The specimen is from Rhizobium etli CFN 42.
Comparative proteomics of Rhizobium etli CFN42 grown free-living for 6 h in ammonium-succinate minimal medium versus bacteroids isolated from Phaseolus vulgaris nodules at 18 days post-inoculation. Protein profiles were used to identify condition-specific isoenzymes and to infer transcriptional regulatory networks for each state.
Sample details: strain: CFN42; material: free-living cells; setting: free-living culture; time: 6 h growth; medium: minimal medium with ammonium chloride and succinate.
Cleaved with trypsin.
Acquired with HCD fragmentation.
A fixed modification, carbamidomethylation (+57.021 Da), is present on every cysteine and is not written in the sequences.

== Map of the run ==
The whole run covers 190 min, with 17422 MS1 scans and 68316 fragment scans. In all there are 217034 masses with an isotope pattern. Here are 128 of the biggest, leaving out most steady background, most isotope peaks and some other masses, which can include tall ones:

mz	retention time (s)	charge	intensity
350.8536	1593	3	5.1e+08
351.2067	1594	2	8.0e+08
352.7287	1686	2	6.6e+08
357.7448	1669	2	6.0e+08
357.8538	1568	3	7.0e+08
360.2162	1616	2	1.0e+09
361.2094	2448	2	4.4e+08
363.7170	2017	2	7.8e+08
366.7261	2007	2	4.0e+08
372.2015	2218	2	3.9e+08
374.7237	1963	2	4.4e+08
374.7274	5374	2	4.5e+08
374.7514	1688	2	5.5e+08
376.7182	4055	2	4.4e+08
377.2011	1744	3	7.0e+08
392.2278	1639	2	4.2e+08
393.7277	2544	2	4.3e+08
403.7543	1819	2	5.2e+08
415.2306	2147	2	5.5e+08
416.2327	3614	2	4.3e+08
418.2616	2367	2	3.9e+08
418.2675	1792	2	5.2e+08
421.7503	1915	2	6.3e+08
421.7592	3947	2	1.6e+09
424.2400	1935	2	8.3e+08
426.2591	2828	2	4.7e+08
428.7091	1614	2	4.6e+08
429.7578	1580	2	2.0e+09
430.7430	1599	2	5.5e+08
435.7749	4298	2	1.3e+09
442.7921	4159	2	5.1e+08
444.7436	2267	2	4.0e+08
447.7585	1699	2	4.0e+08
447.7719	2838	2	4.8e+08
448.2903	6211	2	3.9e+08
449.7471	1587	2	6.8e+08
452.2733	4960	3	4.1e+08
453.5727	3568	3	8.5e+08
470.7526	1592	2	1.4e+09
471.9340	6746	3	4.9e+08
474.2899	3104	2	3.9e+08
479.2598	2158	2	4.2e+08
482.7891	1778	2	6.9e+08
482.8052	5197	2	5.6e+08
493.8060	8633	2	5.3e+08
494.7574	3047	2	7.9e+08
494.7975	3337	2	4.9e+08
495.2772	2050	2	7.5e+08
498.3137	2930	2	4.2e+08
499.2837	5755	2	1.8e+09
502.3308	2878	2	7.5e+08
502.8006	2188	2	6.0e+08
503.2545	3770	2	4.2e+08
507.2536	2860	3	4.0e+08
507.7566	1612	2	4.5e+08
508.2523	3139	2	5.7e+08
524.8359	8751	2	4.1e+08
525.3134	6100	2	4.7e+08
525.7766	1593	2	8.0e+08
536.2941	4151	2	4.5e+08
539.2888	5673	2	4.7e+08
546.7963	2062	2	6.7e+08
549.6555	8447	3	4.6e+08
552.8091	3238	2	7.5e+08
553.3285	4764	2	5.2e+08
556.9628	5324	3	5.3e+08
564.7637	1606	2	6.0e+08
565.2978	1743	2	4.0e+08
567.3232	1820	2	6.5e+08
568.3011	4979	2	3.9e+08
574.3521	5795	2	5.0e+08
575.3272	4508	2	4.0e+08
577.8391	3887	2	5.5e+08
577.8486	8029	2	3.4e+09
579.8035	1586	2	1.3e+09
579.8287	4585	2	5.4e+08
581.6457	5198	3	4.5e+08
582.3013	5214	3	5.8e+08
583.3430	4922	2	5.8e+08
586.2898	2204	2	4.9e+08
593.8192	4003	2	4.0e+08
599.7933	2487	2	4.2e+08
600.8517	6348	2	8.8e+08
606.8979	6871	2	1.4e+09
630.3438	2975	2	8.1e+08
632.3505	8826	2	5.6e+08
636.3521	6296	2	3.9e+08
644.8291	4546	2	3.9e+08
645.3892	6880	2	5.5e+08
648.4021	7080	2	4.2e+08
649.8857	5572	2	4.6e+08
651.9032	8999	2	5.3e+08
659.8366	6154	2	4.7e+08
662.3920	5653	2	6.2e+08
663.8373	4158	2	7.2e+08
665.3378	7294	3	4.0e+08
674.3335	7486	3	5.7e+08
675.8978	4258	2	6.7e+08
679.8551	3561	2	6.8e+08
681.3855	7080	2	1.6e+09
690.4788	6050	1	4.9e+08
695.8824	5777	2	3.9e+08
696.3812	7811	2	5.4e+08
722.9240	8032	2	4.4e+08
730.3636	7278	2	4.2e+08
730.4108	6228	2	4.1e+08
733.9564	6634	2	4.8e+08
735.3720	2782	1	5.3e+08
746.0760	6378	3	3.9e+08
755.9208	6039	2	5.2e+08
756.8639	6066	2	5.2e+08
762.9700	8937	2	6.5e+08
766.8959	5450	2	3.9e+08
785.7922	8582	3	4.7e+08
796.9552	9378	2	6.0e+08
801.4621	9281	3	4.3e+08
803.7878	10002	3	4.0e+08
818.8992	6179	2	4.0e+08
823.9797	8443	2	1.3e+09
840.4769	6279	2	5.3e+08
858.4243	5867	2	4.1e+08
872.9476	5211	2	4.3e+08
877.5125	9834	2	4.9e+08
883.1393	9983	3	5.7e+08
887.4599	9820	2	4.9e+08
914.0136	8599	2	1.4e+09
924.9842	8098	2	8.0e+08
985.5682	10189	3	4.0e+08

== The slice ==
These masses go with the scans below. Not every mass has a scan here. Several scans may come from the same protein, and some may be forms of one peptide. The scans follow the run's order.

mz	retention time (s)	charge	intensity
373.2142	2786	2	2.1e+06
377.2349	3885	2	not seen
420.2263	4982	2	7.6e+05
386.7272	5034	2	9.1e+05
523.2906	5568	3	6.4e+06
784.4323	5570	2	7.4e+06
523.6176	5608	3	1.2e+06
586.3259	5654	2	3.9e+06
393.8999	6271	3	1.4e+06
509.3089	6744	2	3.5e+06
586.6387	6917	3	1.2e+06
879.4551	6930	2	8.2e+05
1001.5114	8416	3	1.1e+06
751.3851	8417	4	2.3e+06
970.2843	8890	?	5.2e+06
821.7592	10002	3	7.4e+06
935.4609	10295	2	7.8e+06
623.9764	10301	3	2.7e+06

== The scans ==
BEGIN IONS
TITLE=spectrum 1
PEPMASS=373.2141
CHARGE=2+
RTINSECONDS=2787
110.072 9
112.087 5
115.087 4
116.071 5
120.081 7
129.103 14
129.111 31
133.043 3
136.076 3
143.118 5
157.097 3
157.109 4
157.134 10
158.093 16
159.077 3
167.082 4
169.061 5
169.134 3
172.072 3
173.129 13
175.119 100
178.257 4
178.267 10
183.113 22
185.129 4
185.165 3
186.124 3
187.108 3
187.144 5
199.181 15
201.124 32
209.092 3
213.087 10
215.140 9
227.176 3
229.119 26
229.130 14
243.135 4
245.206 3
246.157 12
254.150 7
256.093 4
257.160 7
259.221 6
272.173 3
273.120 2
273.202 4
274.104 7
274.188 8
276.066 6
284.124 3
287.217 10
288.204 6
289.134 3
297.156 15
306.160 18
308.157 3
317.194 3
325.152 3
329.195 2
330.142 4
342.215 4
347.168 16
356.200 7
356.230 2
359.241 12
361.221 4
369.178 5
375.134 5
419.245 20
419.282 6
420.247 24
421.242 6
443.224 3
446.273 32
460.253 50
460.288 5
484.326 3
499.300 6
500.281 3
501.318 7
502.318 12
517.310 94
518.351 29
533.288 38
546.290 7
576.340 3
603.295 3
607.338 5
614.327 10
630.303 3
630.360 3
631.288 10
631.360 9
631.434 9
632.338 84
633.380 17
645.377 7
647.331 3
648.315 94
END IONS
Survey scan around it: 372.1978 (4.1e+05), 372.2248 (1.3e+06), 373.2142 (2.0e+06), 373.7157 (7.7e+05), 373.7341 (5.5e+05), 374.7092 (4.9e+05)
Candidate: LDASIAR - good; else LDASLAR - speculative
The sequence fits with Ile and with Leu.
From: Amino acid ABC transporter, substrate-binding protein (RHE_CH02495, Q2K7B4)
Peak annotations, assuming the first:
m/z 175.119: y_1
m/z 517.310: y_5
m/z 632.338: y_6
m/z 201.124: a_2
m/z 446.273: y_4
m/z 229.119: b_2
m/z 158.093: y_1-NH3
m/z 229.130: y_2-NH3
m/z 359.241: y_3
m/z 246.157: y_2
m/z 614.327: y_6-H2O
m/z 274.104: int DAS
m/z 499.300: y_5-H2O
m/z 369.178: b_4-H2O
m/z 112.087: R-NH3 immonium
m/z 342.215: y_3-NH3
m/z 256.093: int DAS-H2O
m/z 157.109: y_1-H2O
m/z 308.157: y_6-NH3++

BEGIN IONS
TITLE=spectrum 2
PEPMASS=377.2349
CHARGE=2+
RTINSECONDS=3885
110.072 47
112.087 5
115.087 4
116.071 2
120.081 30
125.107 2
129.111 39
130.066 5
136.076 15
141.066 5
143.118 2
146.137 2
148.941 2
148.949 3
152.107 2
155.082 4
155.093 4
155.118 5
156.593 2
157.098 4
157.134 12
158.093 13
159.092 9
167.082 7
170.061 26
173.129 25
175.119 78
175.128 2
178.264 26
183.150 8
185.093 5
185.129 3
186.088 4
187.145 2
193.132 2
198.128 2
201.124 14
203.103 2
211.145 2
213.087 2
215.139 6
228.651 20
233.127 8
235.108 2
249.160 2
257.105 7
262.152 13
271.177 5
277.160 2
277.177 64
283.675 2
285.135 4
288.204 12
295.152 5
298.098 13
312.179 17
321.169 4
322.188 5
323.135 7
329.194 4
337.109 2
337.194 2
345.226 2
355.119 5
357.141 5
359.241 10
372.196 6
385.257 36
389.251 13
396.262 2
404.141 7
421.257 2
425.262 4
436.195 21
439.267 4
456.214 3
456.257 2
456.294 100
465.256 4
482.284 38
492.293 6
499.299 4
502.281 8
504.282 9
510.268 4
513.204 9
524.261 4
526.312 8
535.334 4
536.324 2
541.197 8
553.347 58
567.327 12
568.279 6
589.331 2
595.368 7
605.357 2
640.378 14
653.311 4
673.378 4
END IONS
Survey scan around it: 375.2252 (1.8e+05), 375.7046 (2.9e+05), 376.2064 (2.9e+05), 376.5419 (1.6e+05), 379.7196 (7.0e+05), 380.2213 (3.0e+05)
Candidate: LSPPALR - firm
From: Hypothetical conserved protein (RHE_PE00061, Q2K054)
Peak annotations:
m/z 456.294: y_4
m/z 175.119: y_1
m/z 277.177: y_5++
m/z 553.347: y_5
m/z 173.129: a_2
m/z 228.651: y_4++
m/z 312.179: y_6-NH3++
m/z 201.124: b_2
m/z 640.378: y_6
m/z 158.093: y_1-NH3
m/z 157.134: int AL-CO
m/z 288.204: y_2
m/z 359.241: y_3
m/z 167.082: int SP-H2O
m/z 185.093: int SP
m/z 271.177: y_2-NH3
m/z 112.087: R-NH3 immonium
m/z 439.267: y_4-NH3
m/z 157.098: int SP-CO
m/z 185.129: int AL
m/z 536.324: y_5-NH3

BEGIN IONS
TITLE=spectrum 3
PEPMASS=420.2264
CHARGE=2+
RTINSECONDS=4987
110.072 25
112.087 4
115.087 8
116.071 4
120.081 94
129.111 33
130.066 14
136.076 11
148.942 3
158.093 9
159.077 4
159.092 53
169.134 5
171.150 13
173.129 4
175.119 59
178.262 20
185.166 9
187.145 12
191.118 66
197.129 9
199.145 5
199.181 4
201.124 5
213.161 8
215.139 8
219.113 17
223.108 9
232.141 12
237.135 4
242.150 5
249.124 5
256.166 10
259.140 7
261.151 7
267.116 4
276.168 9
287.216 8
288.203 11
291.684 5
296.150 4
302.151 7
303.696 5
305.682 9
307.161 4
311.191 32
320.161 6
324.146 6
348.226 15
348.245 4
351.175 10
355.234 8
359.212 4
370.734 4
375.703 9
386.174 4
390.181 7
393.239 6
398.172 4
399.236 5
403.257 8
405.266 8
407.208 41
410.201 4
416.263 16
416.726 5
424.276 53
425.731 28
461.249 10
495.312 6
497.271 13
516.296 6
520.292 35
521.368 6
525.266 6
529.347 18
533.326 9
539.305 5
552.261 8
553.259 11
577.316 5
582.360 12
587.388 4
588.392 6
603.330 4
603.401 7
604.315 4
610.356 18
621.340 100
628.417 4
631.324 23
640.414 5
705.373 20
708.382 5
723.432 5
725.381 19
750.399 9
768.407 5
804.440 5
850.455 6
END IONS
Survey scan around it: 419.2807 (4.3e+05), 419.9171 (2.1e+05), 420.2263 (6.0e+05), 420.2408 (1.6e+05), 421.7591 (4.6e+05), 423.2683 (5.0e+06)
Candidate: AFTLMTR - fair; else AFTIMTR - speculative
The sequence fits with Ile and with Leu.
From: Amino acid ABC transporter, substrate-binding protein (RHE_CH02495, Q2K7B4)
Peak annotations, assuming the first:
m/z 621.340: y_5
m/z 120.081: F immonium
m/z 191.118: a_2
m/z 175.119: y_1
m/z 407.208: y_3
m/z 520.292: y_4
m/z 219.113: b_2
m/z 158.093: y_1-NH3
m/z 276.168: y_2
m/z 375.703: y_6-H2O++
m/z 750.399: y_6-H2O
m/z 390.181: y_3-NH3
m/z 259.140: y_2-NH3
m/z 302.151: b_3-H2O
m/z 320.161: b_3
m/z 768.407: y_6
m/z 603.330: y_5-H2O
m/z 112.087: R-NH3 immonium
m/z 604.315: y_5-NH3

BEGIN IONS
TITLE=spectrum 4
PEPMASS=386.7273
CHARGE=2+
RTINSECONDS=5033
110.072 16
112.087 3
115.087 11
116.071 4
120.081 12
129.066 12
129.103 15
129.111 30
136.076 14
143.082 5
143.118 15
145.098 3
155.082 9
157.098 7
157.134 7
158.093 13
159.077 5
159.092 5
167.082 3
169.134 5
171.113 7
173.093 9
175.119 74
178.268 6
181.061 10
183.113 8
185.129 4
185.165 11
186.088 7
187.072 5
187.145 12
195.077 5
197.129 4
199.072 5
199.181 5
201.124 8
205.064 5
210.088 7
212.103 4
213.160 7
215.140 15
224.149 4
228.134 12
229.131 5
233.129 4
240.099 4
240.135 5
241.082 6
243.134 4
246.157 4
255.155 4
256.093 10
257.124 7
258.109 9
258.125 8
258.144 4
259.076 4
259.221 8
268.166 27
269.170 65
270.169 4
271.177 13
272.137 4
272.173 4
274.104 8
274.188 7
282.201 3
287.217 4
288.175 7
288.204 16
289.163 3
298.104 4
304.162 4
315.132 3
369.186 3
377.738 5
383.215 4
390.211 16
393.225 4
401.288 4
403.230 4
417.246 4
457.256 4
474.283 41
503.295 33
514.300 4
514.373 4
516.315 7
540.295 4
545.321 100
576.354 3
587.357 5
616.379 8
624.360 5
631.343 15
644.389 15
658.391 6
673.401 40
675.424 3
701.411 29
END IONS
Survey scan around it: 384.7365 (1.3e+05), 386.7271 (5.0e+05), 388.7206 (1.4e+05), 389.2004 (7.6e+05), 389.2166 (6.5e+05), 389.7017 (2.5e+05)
Candidate: AGVAWLR - firm
From: Hypothetical conserved protein (RHE_PE00061, Q2K054)
Peak annotations:
m/z 545.321: y_4
m/z 175.119: y_1
m/z 474.283: y_3
m/z 701.411: y_6
m/z 288.204: y_2
m/z 644.389: y_5
m/z 271.177: y_2-NH3
m/z 158.093: y_1-NH3
m/z 129.066: b_2
m/z 228.134: b_3
m/z 159.092: W immonium
m/z 457.256: y_3-NH3
m/z 112.087: R-NH3 immonium

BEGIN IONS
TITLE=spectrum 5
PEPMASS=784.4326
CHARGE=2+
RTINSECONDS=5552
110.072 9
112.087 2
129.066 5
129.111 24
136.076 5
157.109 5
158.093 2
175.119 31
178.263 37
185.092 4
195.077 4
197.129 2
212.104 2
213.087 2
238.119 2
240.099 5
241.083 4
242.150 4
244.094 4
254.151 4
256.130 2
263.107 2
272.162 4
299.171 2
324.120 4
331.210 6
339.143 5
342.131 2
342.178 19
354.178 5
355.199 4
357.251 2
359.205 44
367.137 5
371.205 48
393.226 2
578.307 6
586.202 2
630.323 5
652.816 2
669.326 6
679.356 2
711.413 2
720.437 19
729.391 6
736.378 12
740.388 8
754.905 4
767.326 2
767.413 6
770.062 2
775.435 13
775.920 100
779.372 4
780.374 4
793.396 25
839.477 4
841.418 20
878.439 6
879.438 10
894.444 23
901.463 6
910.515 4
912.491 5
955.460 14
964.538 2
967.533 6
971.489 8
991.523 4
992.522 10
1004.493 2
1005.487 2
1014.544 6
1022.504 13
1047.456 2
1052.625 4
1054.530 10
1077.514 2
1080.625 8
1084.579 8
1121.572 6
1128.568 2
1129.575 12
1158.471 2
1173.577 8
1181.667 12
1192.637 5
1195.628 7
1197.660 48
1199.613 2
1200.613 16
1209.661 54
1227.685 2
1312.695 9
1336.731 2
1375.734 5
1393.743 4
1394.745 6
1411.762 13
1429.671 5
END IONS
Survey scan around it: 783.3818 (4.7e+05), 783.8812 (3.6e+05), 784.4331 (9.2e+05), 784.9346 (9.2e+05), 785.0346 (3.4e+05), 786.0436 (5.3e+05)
Candidate: RVDLLNQAGIEPSR - firm
From: dTTP/UTP pyrophosphatase (RHE_CH00585, Q2KCN4)
Peak annotations:
m/z 775.920: precursor-NH3++
m/z 1209.661: b_11
m/z 371.205: b_3
m/z 1197.660: y_11
m/z 359.205: y_3
m/z 175.119: y_1
m/z 342.178: y_3-NH3
m/z 775.435: precursor-H2O++
m/z 1411.762: y_13
m/z 1181.667: a_11
m/z 1312.695: y_12
m/z 1080.625: b_10
m/z 971.489: y_9
m/z 1084.579: y_10
m/z 967.533: b_9
m/z 1394.745: y_13-NH3
m/z 729.391: y_7
m/z 157.109: y_1-H2O
m/z 1375.734: b_13-H2O
m/z 129.066: int AG
m/z 1192.637: b_11-NH3
m/z 354.178: b_3-NH3
m/z 1393.743: b_13
m/z 185.092: int PS
m/z 1052.625: a_10
m/z 839.477: b_7
m/z 242.150: int AGI
m/z 910.515: b_8
m/z 112.087: R-NH3 immonium
m/z 711.413: b_6
m/z 158.093: y_1-NH3

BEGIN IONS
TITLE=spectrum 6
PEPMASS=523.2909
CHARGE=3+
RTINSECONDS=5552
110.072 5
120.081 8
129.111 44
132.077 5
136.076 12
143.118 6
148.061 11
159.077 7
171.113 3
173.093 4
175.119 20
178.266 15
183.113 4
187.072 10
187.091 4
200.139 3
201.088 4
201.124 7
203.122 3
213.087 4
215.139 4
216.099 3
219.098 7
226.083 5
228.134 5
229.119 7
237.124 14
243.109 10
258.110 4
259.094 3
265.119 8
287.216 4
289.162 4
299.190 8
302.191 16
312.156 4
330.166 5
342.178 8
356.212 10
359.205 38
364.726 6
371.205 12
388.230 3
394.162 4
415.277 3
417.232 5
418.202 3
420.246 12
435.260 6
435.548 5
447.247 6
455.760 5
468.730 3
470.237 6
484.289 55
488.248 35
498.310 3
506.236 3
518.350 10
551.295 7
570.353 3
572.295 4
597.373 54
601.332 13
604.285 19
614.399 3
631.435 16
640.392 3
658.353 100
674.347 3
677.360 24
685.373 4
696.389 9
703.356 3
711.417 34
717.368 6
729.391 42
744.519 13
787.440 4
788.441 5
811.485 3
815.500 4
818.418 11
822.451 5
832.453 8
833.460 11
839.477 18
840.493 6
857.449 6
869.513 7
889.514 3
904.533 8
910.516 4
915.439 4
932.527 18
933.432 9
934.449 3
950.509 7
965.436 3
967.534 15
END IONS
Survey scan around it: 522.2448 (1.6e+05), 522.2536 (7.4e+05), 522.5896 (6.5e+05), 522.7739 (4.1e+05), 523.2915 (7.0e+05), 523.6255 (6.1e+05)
Same neutral mass as scan 5, in a different charge state and at about the same time. Shared peaks include that scan's b_3, b_6, b_7, b_8, b_9, y_1, y_3 and y_7.
Candidate: RVDLLNQAGIEPSR - firm
From: dTTP/UTP pyrophosphatase (RHE_CH00585, Q2KCN4)
Peak annotations:
m/z 658.353: y_6
m/z 484.289: b_4
m/z 597.373: b_5
m/z 729.391: y_7
m/z 359.205: y_3
m/z 488.248: y_4
m/z 711.417: b_6
m/z 175.119: y_1
m/z 839.477: b_7
m/z 967.534: b_9
m/z 601.332: y_5
m/z 371.205: b_3
m/z 420.246: b_7++
m/z 356.212: b_6++
m/z 243.109: int NQ
m/z 342.178: y_3-NH3
m/z 299.190: b_5++
m/z 950.509: b_9-NH3
m/z 201.124: int DL-CO
m/z 229.119: int DL
m/z 143.118: int GI-CO
m/z 470.237: y_4-H2O
m/z 447.247: b_8-NH3++
m/z 857.449: y_8
m/z 455.760: b_8++
m/z 822.451: b_7-NH3
m/z 228.134: int LN
m/z 910.516: b_8
m/z 811.485: a_7
m/z 171.113: int GI
m/z 200.139: int LN-CO

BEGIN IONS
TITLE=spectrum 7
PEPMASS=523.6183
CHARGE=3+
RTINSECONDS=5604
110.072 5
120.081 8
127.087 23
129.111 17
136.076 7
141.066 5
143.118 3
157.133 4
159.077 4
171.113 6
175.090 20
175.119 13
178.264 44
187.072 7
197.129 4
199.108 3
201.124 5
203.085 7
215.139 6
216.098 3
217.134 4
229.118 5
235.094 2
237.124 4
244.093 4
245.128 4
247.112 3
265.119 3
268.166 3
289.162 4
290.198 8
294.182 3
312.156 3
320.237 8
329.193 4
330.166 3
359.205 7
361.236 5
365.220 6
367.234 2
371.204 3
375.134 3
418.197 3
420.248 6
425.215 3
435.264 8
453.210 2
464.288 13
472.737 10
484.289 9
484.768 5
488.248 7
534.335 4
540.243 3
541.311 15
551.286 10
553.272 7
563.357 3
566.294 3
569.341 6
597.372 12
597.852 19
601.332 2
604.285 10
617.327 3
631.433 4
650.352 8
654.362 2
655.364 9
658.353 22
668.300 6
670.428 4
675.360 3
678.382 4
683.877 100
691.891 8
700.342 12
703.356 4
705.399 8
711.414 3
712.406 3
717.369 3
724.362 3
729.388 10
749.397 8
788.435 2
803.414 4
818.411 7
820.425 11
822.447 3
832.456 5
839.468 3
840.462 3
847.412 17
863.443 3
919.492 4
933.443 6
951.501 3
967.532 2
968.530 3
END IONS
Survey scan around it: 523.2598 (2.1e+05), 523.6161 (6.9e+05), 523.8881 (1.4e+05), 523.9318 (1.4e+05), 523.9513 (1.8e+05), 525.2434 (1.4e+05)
Compared with scan 6, this peptide measures about 0.98 Da heavier. Recurring here: that scan's b_4, b_5, y_1, y_3, y_4, y_5, y_6 and y_7. Shifted by that mass: scan 6's b_6 to 712.406, b_7 to 840.462, b_9 to 968.530.
Candidate: RVDLLN(+0.98)QAGIEPSR - tentative; else RVDLLNQ(+0.98)AGIEPSR - tentative
Too few site-determining ions to place the modification firmly.
From: dTTP/UTP pyrophosphatase (RHE_CH00585, Q2KCN4)
Peak annotations, assuming the first:
m/z 658.353: y_6
m/z 541.311: b_10++
m/z 175.119: y_1
m/z 597.372: b_5
m/z 729.388: y_7
m/z 484.289: b_4
m/z 120.081: b_2-NH3++
m/z 359.205: y_3
m/z 488.248: y_4
m/z 484.768: b_9++
m/z 245.128: y_2-NH3
m/z 951.501: b_9-NH3
m/z 840.462: b_7
m/z 371.204: b_3
m/z 822.447: b_7-H2O
m/z 712.406: b_6
m/z 968.530: b_9
m/z 601.332: y_5
m/z 654.362: b_12++

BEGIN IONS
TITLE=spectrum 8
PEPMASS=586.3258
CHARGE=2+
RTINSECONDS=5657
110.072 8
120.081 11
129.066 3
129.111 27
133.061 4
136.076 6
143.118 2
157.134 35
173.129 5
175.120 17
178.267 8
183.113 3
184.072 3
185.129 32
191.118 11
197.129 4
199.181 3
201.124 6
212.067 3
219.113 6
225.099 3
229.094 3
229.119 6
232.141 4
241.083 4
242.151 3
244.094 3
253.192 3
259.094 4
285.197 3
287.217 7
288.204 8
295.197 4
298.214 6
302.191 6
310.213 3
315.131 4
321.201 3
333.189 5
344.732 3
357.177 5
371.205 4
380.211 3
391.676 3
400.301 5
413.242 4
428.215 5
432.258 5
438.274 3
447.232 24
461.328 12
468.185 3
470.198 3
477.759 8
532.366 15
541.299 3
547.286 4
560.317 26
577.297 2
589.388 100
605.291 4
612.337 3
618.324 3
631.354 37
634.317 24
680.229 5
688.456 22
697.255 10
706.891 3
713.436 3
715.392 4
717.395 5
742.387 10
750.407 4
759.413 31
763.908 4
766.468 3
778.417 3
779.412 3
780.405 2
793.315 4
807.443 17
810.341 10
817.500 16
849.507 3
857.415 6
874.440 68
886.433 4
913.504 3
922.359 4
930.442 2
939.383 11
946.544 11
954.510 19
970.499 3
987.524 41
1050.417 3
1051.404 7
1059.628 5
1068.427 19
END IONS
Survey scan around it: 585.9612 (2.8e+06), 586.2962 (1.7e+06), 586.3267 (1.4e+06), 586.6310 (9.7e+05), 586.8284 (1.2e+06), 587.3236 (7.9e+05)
Candidate: ALLDQAINTGR - firm
From: Amino acid ABC transporter, substrate-binding protein (RHE_CH02495, Q2K7B4)
Peak annotations:
m/z 874.440: y_8
m/z 987.524: y_9
m/z 631.354: y_6
m/z 157.134: a_2
m/z 185.129: b_2
m/z 759.413: y_7
m/z 560.317: y_5
m/z 447.232: y_4
m/z 175.120: y_1
m/z 742.387: y_7-NH3
m/z 857.415: y_8-NH3
m/z 298.214: b_3
m/z 428.215: int LDQA
m/z 333.189: y_3
m/z 357.177: int LDQ
m/z 232.141: y_2
m/z 315.131: int DQA
m/z 371.205: y_7-H2O++
m/z 413.242: b_4
m/z 612.337: b_6
m/z 380.211: y_7++
m/z 541.299: b_5
m/z 970.499: y_9-NH3

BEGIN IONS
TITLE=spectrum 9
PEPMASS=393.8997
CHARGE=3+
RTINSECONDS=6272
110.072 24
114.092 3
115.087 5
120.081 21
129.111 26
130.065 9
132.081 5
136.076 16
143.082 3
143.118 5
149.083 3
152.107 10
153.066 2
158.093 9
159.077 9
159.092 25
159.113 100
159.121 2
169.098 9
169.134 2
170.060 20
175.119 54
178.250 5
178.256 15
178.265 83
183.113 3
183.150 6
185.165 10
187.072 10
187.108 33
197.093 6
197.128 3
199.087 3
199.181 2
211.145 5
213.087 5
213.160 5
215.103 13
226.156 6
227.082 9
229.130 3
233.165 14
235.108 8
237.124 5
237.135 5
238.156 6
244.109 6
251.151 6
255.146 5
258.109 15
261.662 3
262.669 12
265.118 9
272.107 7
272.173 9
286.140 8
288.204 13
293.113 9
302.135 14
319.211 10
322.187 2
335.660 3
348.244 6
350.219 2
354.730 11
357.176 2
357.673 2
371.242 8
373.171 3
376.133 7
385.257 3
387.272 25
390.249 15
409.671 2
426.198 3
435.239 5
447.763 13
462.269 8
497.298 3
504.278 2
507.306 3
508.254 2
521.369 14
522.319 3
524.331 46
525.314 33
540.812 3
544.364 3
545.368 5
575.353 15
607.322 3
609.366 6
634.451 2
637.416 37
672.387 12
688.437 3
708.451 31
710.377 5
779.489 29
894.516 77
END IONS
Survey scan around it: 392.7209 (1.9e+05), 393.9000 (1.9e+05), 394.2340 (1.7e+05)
Candidate: VSVDAALHVLR - firm
From: Flagellin (flaCch5, Q2K6F7)
Peak annotations:
m/z 159.113: a_2
m/z 894.516: y_8
m/z 175.119: y_1
m/z 524.331: y_4
m/z 637.416: y_5
m/z 187.108: b_2
m/z 708.451: y_6
m/z 779.489: y_7
m/z 387.272: y_3
m/z 110.072: H immonium
m/z 390.249: y_7++
m/z 258.109: int DAA
m/z 302.135: int SVD
m/z 447.763: y_8++
m/z 215.103: int VD
m/z 288.204: y_2
m/z 262.669: y_4++
m/z 354.730: y_6++
m/z 319.211: y_5++
m/z 185.165: int VL-CO
m/z 187.072: int DA
m/z 159.077: int DA-CO
m/z 158.093: y_1-NH3
m/z 169.098: b_2-H2O
m/z 286.140: int VDA
m/z 251.151: int LH
m/z 237.135: int HV
m/z 115.087: int AA-CO
m/z 213.160: int VL
m/z 497.298: y_9++
m/z 373.171: int SVDA
m/z 540.812: y_10++
m/z 507.306: y_4-NH3
m/z 143.082: int AA
m/z 357.176: int VDAA
m/z 322.187: int ALH
m/z 350.219: int LHV

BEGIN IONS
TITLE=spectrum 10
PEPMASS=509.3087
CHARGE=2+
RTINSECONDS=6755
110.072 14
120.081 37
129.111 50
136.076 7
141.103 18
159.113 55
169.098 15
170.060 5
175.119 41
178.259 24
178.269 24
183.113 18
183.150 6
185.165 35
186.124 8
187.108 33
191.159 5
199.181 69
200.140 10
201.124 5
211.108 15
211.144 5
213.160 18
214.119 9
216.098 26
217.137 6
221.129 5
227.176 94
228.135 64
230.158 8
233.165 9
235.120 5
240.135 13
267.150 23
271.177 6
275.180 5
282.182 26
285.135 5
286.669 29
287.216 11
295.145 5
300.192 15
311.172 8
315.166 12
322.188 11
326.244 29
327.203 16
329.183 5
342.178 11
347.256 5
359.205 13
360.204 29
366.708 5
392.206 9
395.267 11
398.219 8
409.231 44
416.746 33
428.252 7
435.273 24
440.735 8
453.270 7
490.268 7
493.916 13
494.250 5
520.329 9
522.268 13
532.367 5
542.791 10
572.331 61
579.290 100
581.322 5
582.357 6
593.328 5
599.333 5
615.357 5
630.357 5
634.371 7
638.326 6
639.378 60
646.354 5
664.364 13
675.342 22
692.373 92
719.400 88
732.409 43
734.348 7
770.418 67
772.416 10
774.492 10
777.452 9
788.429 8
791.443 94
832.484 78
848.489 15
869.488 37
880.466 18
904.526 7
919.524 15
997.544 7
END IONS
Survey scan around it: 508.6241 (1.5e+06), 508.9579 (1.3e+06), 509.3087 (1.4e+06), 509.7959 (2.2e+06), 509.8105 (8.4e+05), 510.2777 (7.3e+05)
Candidate: LLVLGYPSR - firm
From: Hypothetical conserved protein (RHE_PE00061, Q2K054)
Peak annotations:
m/z 579.290: y_5
m/z 791.443: y_7
m/z 227.176: b_2
m/z 692.373: y_6
m/z 199.181: a_2
m/z 175.119: y_1
m/z 326.244: b_3
m/z 675.342: y_6-NH3
m/z 522.268: y_4
m/z 359.205: y_3
m/z 342.178: y_3-NH3
m/z 136.076: Y immonium
m/z 904.526: y_8
Probable co-eluting peptide: SVIFHLFR (2+, m/z 509.80): b_2 187.108, b_3 300.192, y_2 322.188, y_3 435.273, y_4 572.331, y_5 719.400, y_6 832.484

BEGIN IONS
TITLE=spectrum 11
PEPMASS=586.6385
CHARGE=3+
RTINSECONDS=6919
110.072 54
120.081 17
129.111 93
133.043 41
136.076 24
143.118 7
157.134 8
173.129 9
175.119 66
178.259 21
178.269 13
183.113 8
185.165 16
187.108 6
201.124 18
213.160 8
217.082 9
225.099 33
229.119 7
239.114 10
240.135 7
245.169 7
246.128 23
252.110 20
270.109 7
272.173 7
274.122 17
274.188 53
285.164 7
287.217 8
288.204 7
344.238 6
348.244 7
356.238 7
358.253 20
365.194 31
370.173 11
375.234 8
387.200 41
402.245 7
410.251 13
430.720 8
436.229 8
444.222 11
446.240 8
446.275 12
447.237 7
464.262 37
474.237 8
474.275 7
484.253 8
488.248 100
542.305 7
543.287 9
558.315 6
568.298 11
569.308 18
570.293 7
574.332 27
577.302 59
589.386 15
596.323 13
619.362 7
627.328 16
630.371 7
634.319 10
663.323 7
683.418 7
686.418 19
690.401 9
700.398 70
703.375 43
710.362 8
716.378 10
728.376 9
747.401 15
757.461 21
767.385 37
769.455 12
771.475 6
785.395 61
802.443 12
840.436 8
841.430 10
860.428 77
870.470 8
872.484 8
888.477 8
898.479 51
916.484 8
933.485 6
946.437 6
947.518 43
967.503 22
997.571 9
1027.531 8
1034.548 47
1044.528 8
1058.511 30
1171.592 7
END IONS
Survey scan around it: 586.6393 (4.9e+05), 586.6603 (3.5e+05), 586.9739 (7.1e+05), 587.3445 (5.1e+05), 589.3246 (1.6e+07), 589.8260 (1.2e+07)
Candidate: NHLVYTGICLVTPDR - firm
From: dTTP/UTP pyrophosphatase (RHE_CH00585, Q2KCN4)
Peak annotations:
m/z 488.248: y_4
m/z 860.428: y_7
m/z 700.398: y_6
m/z 175.119: y_1
m/z 785.395: b_7
m/z 577.302: b_10-H2O++
m/z 110.072: H immonium
m/z 898.479: b_8
m/z 133.043: C(cam) immonium
m/z 387.200: y_3
m/z 464.262: b_4
m/z 767.385: b_7-H2O
m/z 365.194: b_3
m/z 1058.511: b_9
m/z 136.076: Y immonium
m/z 246.128: int IC-CO
m/z 252.110: b_2
m/z 201.124: int VT
m/z 569.308: y_5-H2O
m/z 274.122: int IC
m/z 185.165: int LV-CO
m/z 627.328: b_5
m/z 370.173: y_3-NH3
m/z 173.129: int VT-CO
m/z 728.376: b_6
m/z 430.720: y_7++
m/z 474.237: int CLVT
m/z 213.160: int LV
m/z 710.362: b_6-H2O
m/z 183.113: int VT-H2O
m/z 570.293: y_5-NH3
m/z 1171.592: b_10
m/z 447.237: b_4-NH3

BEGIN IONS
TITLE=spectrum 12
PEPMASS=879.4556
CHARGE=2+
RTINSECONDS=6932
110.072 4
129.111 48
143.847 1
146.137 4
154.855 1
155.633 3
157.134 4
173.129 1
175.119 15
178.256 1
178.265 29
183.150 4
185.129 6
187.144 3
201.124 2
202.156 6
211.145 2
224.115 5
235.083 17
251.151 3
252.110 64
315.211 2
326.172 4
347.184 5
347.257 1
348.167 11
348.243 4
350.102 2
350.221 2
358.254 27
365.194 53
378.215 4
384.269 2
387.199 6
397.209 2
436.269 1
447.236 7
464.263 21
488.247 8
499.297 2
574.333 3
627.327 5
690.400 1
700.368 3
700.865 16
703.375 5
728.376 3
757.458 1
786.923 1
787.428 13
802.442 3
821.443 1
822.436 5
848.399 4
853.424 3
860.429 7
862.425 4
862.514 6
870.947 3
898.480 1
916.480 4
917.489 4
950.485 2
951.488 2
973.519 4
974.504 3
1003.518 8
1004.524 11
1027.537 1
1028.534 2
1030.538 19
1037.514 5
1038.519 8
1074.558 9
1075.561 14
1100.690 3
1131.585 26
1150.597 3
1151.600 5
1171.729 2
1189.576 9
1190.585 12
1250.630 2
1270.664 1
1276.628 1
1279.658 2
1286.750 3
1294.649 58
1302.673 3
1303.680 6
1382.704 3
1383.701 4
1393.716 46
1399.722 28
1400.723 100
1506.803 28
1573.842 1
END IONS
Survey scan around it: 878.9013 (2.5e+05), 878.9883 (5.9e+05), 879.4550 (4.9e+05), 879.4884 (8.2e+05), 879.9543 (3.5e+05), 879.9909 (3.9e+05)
The same neutral mass as scan 11, at another charge and at about the same time. Shared peaks include that scan's b_4, b_5, b_6, b_8, y_1, y_3, y_4 and y_7.
Candidate: NHLVYTGICLVTPDR - firm
From: dTTP/UTP pyrophosphatase (RHE_CH00585, Q2KCN4)
Peak annotations:
m/z 252.110: b_2
m/z 1294.649: y_11
m/z 365.194: b_3
m/z 1393.716: y_12
m/z 1506.803: y_13
m/z 1131.585: y_10
m/z 464.263: b_4
m/z 1030.538: y_9
m/z 235.083: b_2-NH3
m/z 175.119: y_1
m/z 348.167: b_3-NH3
m/z 488.247: y_4
m/z 860.429: y_7
m/z 447.236: b_4-NH3
m/z 387.199: y_3
m/z 822.436: y_14++
m/z 627.327: b_5
m/z 347.184: b_3-H2O
m/z 224.115: a_2
m/z 973.519: y_8
m/z 110.072: H immonium
m/z 251.151: int HL
m/z 870.947: precursor-NH3++
m/z 728.376: b_6
m/z 201.124: int VT
m/z 350.221: int HLV
m/z 898.480: b_8
m/z 1270.664: b_11
m/z 1276.628: y_11-H2O
m/z 436.269: a_4
m/z 173.129: int VT-CO

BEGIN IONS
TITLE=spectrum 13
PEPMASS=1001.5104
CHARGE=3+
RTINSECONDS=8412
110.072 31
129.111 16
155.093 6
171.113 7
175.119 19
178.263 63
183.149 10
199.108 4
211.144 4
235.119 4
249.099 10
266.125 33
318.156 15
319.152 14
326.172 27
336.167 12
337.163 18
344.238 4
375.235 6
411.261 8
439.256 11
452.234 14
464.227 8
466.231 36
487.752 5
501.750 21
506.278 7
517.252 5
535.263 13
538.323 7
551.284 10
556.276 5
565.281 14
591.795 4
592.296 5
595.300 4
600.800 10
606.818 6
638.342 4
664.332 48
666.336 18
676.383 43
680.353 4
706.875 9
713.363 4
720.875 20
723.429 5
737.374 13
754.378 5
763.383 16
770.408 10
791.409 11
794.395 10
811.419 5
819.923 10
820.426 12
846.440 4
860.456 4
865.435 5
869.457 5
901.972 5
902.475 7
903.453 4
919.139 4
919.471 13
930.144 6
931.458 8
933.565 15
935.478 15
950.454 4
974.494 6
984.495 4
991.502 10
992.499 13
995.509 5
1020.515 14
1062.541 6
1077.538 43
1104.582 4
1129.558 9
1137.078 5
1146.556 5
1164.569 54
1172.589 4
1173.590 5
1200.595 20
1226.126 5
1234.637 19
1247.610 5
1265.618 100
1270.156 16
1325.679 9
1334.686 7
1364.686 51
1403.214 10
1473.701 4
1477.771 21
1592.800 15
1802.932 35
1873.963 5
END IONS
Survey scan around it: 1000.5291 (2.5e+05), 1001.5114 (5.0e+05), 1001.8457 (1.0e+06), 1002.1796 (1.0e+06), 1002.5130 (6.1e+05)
Candidate: TPHQAPVFGGHAPLDIVTSGTQDGLMTVR - firm
From: Hypothetical conserved protein (RHE_PE00061, Q2K054)
Peak annotations:
m/z 1265.618: y_12
m/z 1164.569: y_11
m/z 1364.686: y_13
m/z 1077.538: y_10
m/z 676.383: y_6
m/z 1802.932: y_17
m/z 266.125: int HQ
m/z 110.072: H immonium
m/z 326.172: int PLD
m/z 1477.771: y_14
m/z 1200.595: b_12
m/z 175.119: y_1
m/z 1234.637: y_24++
m/z 337.163: int HQA
m/z 763.383: b_15++
m/z 1270.156: y_25++
m/z 1592.800: y_15
m/z 318.156: b_3-H2O
m/z 935.478: b_9
m/z 565.281: b_11++
m/z 1020.515: y_9
m/z 919.471: y_8
m/z 992.499: b_10
m/z 535.263: b_5
m/z 820.426: b_16++ isotope
m/z 336.167: b_3
m/z 791.409: y_7
m/z 439.256: int PLDI
m/z 600.800: b_12++
m/z 819.923: b_16++
m/z 183.149: int PL-CO
m/z 1129.558: b_11
m/z 1325.679: y_26-NH3++
m/z 464.227: b_4
m/z 538.323: int PLDIV
m/z 902.475: y_17++ isotope
m/z 506.278: y_4
m/z 171.113: a_2
m/z 375.235: y_3
m/z 974.494: b_10-H2O
m/z 869.457: b_17++
m/z 1146.556: y_11-H2O
m/z 1873.963: y_18
m/z 901.972: y_17++
m/z 754.378: b_15-H2O++
m/z 995.509: precursor-H2O+++
m/z 556.276: b_11-H2O++
m/z 811.419: b_16-NH3++
m/z 517.252: b_5-H2O
m/z 1247.610: y_12-H2O
m/z 592.296: b_12-H2O++ isotope
m/z 1226.126: y_24-NH3++
m/z 199.108: b_2
m/z 211.144: int PL
m/z 235.119: int PH
m/z 591.795: b_12-H2O++
m/z 595.300: int PVFGGH

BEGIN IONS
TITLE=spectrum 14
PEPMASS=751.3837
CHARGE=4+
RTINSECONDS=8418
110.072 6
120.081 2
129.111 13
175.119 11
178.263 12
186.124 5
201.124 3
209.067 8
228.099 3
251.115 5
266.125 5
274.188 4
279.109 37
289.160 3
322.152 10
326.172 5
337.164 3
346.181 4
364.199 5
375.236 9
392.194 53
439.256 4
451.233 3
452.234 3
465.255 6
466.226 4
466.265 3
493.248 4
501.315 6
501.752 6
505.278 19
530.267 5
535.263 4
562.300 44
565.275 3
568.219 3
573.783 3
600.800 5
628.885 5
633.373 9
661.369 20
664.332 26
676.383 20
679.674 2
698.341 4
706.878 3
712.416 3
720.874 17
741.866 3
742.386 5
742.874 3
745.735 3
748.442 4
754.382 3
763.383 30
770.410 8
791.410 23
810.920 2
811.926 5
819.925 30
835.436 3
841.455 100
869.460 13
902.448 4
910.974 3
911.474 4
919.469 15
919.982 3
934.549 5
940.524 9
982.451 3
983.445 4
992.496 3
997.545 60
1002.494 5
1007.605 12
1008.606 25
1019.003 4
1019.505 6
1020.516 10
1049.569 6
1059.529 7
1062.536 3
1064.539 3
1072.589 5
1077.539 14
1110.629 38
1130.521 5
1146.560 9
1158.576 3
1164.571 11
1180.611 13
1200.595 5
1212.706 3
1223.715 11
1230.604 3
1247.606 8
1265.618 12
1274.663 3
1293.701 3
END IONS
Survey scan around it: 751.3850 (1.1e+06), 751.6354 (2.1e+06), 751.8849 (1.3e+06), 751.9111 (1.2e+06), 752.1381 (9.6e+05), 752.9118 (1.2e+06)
Same neutral mass as scan 13, in a different charge state and at about the same time. Shared peaks include scan 13's y_3, y_6, y_7, y_8, y_9, y_10, y_11 and y_12.
Candidate: TPHQAPVFGGHAPLDIVTSGTQDGLMTVR - firm
From: Hypothetical conserved protein (RHE_PE00061, Q2K054)
Peak annotations:
m/z 763.383: b_15++
m/z 819.925: b_16++
m/z 791.410: y_7
m/z 676.383: y_6
m/z 919.469: y_8
m/z 1077.539: y_10
m/z 869.460: b_17++
m/z 1265.618: y_12
m/z 175.119: y_1
m/z 1164.571: y_11
m/z 1020.516: y_9
m/z 1146.560: y_11-H2O
m/z 375.236: y_3
m/z 1247.606: y_12-H2O
m/z 1059.529: y_10-H2O
m/z 110.072: H immonium
m/z 501.752: y_9-H2O++
m/z 326.172: int PLD
m/z 600.800: b_12++
m/z 266.125: int GHA
m/z 1200.595: b_12
m/z 530.267: y_10-H2O++
m/z 911.474: b_18-NH3++
m/z 346.181: int LMT
m/z 274.188: y_2
m/z 535.263: b_5
m/z 439.256: int PLDI
m/z 902.448: y_8-NH3
m/z 919.982: b_18++
m/z 910.974: b_18-H2O++
m/z 992.496: b_10
m/z 573.783: y_11-H2O++
m/z 754.382: b_15-H2O++
m/z 337.164: int HQA
m/z 451.233: y_8-H2O++
m/z 810.920: b_16-H2O++
m/z 120.081: F immonium

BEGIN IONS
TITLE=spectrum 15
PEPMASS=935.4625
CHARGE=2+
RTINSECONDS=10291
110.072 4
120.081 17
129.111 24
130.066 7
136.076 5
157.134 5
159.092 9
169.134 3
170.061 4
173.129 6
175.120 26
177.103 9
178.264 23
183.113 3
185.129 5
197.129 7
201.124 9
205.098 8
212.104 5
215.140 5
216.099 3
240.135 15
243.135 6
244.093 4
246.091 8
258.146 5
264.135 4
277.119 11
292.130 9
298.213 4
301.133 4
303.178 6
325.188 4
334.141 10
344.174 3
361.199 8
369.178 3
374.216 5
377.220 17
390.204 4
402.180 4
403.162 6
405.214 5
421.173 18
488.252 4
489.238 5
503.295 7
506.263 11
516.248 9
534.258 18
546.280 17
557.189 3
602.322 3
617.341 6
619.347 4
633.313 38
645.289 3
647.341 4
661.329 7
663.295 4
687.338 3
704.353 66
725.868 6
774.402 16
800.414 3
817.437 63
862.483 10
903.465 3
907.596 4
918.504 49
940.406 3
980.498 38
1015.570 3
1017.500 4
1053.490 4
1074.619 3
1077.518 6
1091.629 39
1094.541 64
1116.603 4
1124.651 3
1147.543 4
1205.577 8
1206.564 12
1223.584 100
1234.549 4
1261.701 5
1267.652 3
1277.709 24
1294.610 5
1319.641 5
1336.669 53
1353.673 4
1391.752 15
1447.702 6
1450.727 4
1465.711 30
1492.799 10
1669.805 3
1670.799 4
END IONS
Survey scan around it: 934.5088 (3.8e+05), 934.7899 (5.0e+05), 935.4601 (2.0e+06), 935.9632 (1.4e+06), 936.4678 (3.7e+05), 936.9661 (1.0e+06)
Candidate: LSGFEIENYLASGQWR - firm
From: dTTP/UTP pyrophosphatase (RHE_CH00585, Q2KCN4)
Peak annotations:
m/z 1223.584: y_10
m/z 704.353: y_6
m/z 1094.541: y_9
m/z 817.437: y_7
m/z 1336.669: y_11
m/z 633.313: y_5
m/z 980.498: y_8
m/z 1465.711: y_12
m/z 175.120: y_1
m/z 421.173: int SGFE
m/z 534.258: b_5
m/z 377.220: a_4
m/z 120.081: F immonium
m/z 546.280: y_4
m/z 240.135: b_3-H2O
m/z 1206.564: y_10-NH3
m/z 277.119: int FE
m/z 506.263: a_5
m/z 334.141: int GFE
m/z 292.130: int SGF
m/z 201.124: b_2
m/z 159.092: W immonium
m/z 516.248: b_5-H2O
m/z 177.103: int GF-CO
m/z 361.199: y_2
m/z 1205.577: y_10-H2O
m/z 205.098: int GF
m/z 243.135: int EI
m/z 1077.518: y_9-NH3
m/z 1447.702: y_12-H2O
m/z 173.129: a_2
m/z 157.134: int LA-CO
m/z 258.146: b_3
m/z 1319.641: y_11-NH3
m/z 136.076: Y immonium
m/z 185.129: int LA
m/z 405.214: b_4
m/z 215.140: int EI-CO
m/z 619.347: a_6
m/z 1053.490: b_9
m/z 390.204: int FEI
m/z 647.341: b_6
m/z 244.093: int EN
m/z 1670.799: y_14 isotope
m/z 344.174: y_2-NH3
m/z 800.414: y_7-NH3
m/z 183.113: b_2-H2O
m/z 1669.805: y_14
m/z 216.099: int ASG

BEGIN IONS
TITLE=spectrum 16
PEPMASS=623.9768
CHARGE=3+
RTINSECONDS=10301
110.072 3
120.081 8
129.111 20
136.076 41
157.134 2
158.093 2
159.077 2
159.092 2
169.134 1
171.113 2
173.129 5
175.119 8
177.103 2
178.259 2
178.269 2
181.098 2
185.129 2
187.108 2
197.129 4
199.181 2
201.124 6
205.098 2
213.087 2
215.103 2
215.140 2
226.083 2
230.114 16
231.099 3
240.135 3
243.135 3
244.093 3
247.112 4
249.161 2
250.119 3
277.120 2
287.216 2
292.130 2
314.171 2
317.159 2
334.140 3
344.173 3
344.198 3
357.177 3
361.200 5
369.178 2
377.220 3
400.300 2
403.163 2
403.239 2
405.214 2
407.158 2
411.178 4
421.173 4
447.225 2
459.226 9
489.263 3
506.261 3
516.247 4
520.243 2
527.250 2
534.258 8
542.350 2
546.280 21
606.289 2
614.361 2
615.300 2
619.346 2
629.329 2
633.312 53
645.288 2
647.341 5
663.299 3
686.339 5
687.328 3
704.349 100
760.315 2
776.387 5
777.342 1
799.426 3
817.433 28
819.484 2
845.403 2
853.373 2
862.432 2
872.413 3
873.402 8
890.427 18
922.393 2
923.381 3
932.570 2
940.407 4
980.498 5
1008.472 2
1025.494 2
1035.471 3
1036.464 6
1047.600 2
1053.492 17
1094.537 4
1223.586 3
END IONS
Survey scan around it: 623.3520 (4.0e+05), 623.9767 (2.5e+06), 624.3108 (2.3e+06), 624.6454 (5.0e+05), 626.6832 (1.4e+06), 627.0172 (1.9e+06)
Same neutral mass as scan 15, in a different charge state and at about the same time. Shared peaks include that scan's y_2, y_4, y_5, y_6, y_7, y_8, y_9 and y_10.
Candidate: LSGFEIENYLASGQWR - firm
From: dTTP/UTP pyrophosphatase (RHE_CH00585, Q2KCN4)
Peak annotations:
m/z 704.349: y_6
m/z 633.312: y_5
m/z 136.076: Y immonium
m/z 817.433: y_7
m/z 546.280: y_4
m/z 890.427: b_8
m/z 1053.492: b_9
m/z 175.119: y_1
m/z 873.402: b_8-NH3
m/z 120.081: F immonium
m/z 534.258: b_5
m/z 201.124: b_2
m/z 1036.464: b_9-NH3
m/z 686.339: y_6-H2O
m/z 647.341: b_6
m/z 980.498: y_8
m/z 173.129: a_2
m/z 361.200: y_2
m/z 776.387: b_7
m/z 421.173: int SGFE
m/z 1094.537: y_9
m/z 516.247: b_5-H2O
m/z 334.140: int GFE
m/z 244.093: int EN
m/z 687.328: y_6-NH3
m/z 344.173: y_2-NH3
m/z 1223.586: y_10
m/z 799.426: y_7-H2O
m/z 243.135: int EI
m/z 506.261: a_5
m/z 377.220: a_4
m/z 357.177: int IEN
m/z 489.263: y_3
m/z 872.413: b_8-H2O
m/z 240.135: b_3-H2O
m/z 157.134: int LA-CO
m/z 205.098: int GF
m/z 185.129: int LA
m/z 159.077: int AS
m/z 215.140: int EI-CO
m/z 520.243: int IENY
m/z 277.120: int FE
m/z 619.346: a_6
m/z 615.300: y_5-H2O
m/z 226.083: int EN-H2O
m/z 1025.494: a_9
m/z 159.092: W immonium
m/z 629.329: b_6-H2O
m/z 317.159: y_5++
m/z 407.158: int ENY
m/z 158.093: y_1-NH3
m/z 177.103: int GF-CO
m/z 292.130: int SGF
m/z 405.214: b_4
m/z 447.225: int GFEI
m/z 862.432: a_8

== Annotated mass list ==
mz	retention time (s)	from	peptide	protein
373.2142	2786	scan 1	LDASIAR	Amino acid ABC transporter, substrate-binding protein (Q2K7B4)
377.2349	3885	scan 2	LSPPALR	Hypothetical conserved protein (Q2K054)
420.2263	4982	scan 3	AFTLMTR (I or L uncertain)	Amino acid ABC transporter, substrate-binding protein (Q2K7B4)
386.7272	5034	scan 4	AGVAWLR	Hypothetical conserved protein (Q2K054)
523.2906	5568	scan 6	RVDLLNQAGIEPSR	RHE_CH00585
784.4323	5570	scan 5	RVDLLNQAGIEPSR	RHE_CH00585
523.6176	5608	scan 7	RVDLLN(+0.98)QAGIEPSR (site uncertain)	RHE_CH00585
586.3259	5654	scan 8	ALLDQAINTGR	Amino acid ABC transporter, substrate-binding protein (Q2K7B4)
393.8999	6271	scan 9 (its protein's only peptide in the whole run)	VSVDAALHVLR	flaCch5 (rests on one peptide)
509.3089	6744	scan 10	LLVLGYPSR	Hypothetical conserved protein (Q2K054)
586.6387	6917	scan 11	NHLVYTGICLVTPDR	RHE_CH00585
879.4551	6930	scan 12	NHLVYTGICLVTPDR	RHE_CH00585
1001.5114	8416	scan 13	TPHQAPVFGGHAPLDIVTSGTQDGLMTVR	Hypothetical conserved protein (Q2K054)
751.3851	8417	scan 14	TPHQAPVFGGHAPLDIVTSGTQDGLMTVR	Hypothetical conserved protein (Q2K054)
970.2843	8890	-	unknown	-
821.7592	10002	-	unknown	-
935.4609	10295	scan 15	LSGFEIENYLASGQWR	RHE_CH00585
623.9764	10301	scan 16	LSGFEIENYLASGQWR	RHE_CH00585

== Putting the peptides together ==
- Scans 1, 3 and 8: 3 peptides of Amino acid ABC transporter, substrate-binding protein (RHE_CH02495, Q2K7B4). These scans cover residues 91-101, 192-198 and 258-264 of its 332 residues.
- Scans 2, 4, 10, 13 and 14: 4 peptides of Hypothetical conserved protein (RHE_PE00061, Q2K054). These scans cover residues 27-33, 50-58 and 103-138 of its 170 residues.
- Scans 5, 6, 7, 11, 12, 15 and 16: 3 peptides of dTTP/UTP pyrophosphatase (RHE_CH00585, Q2KCN4). These scans cover residues 16-29, 109-123 and 139-154 of its 206 residues.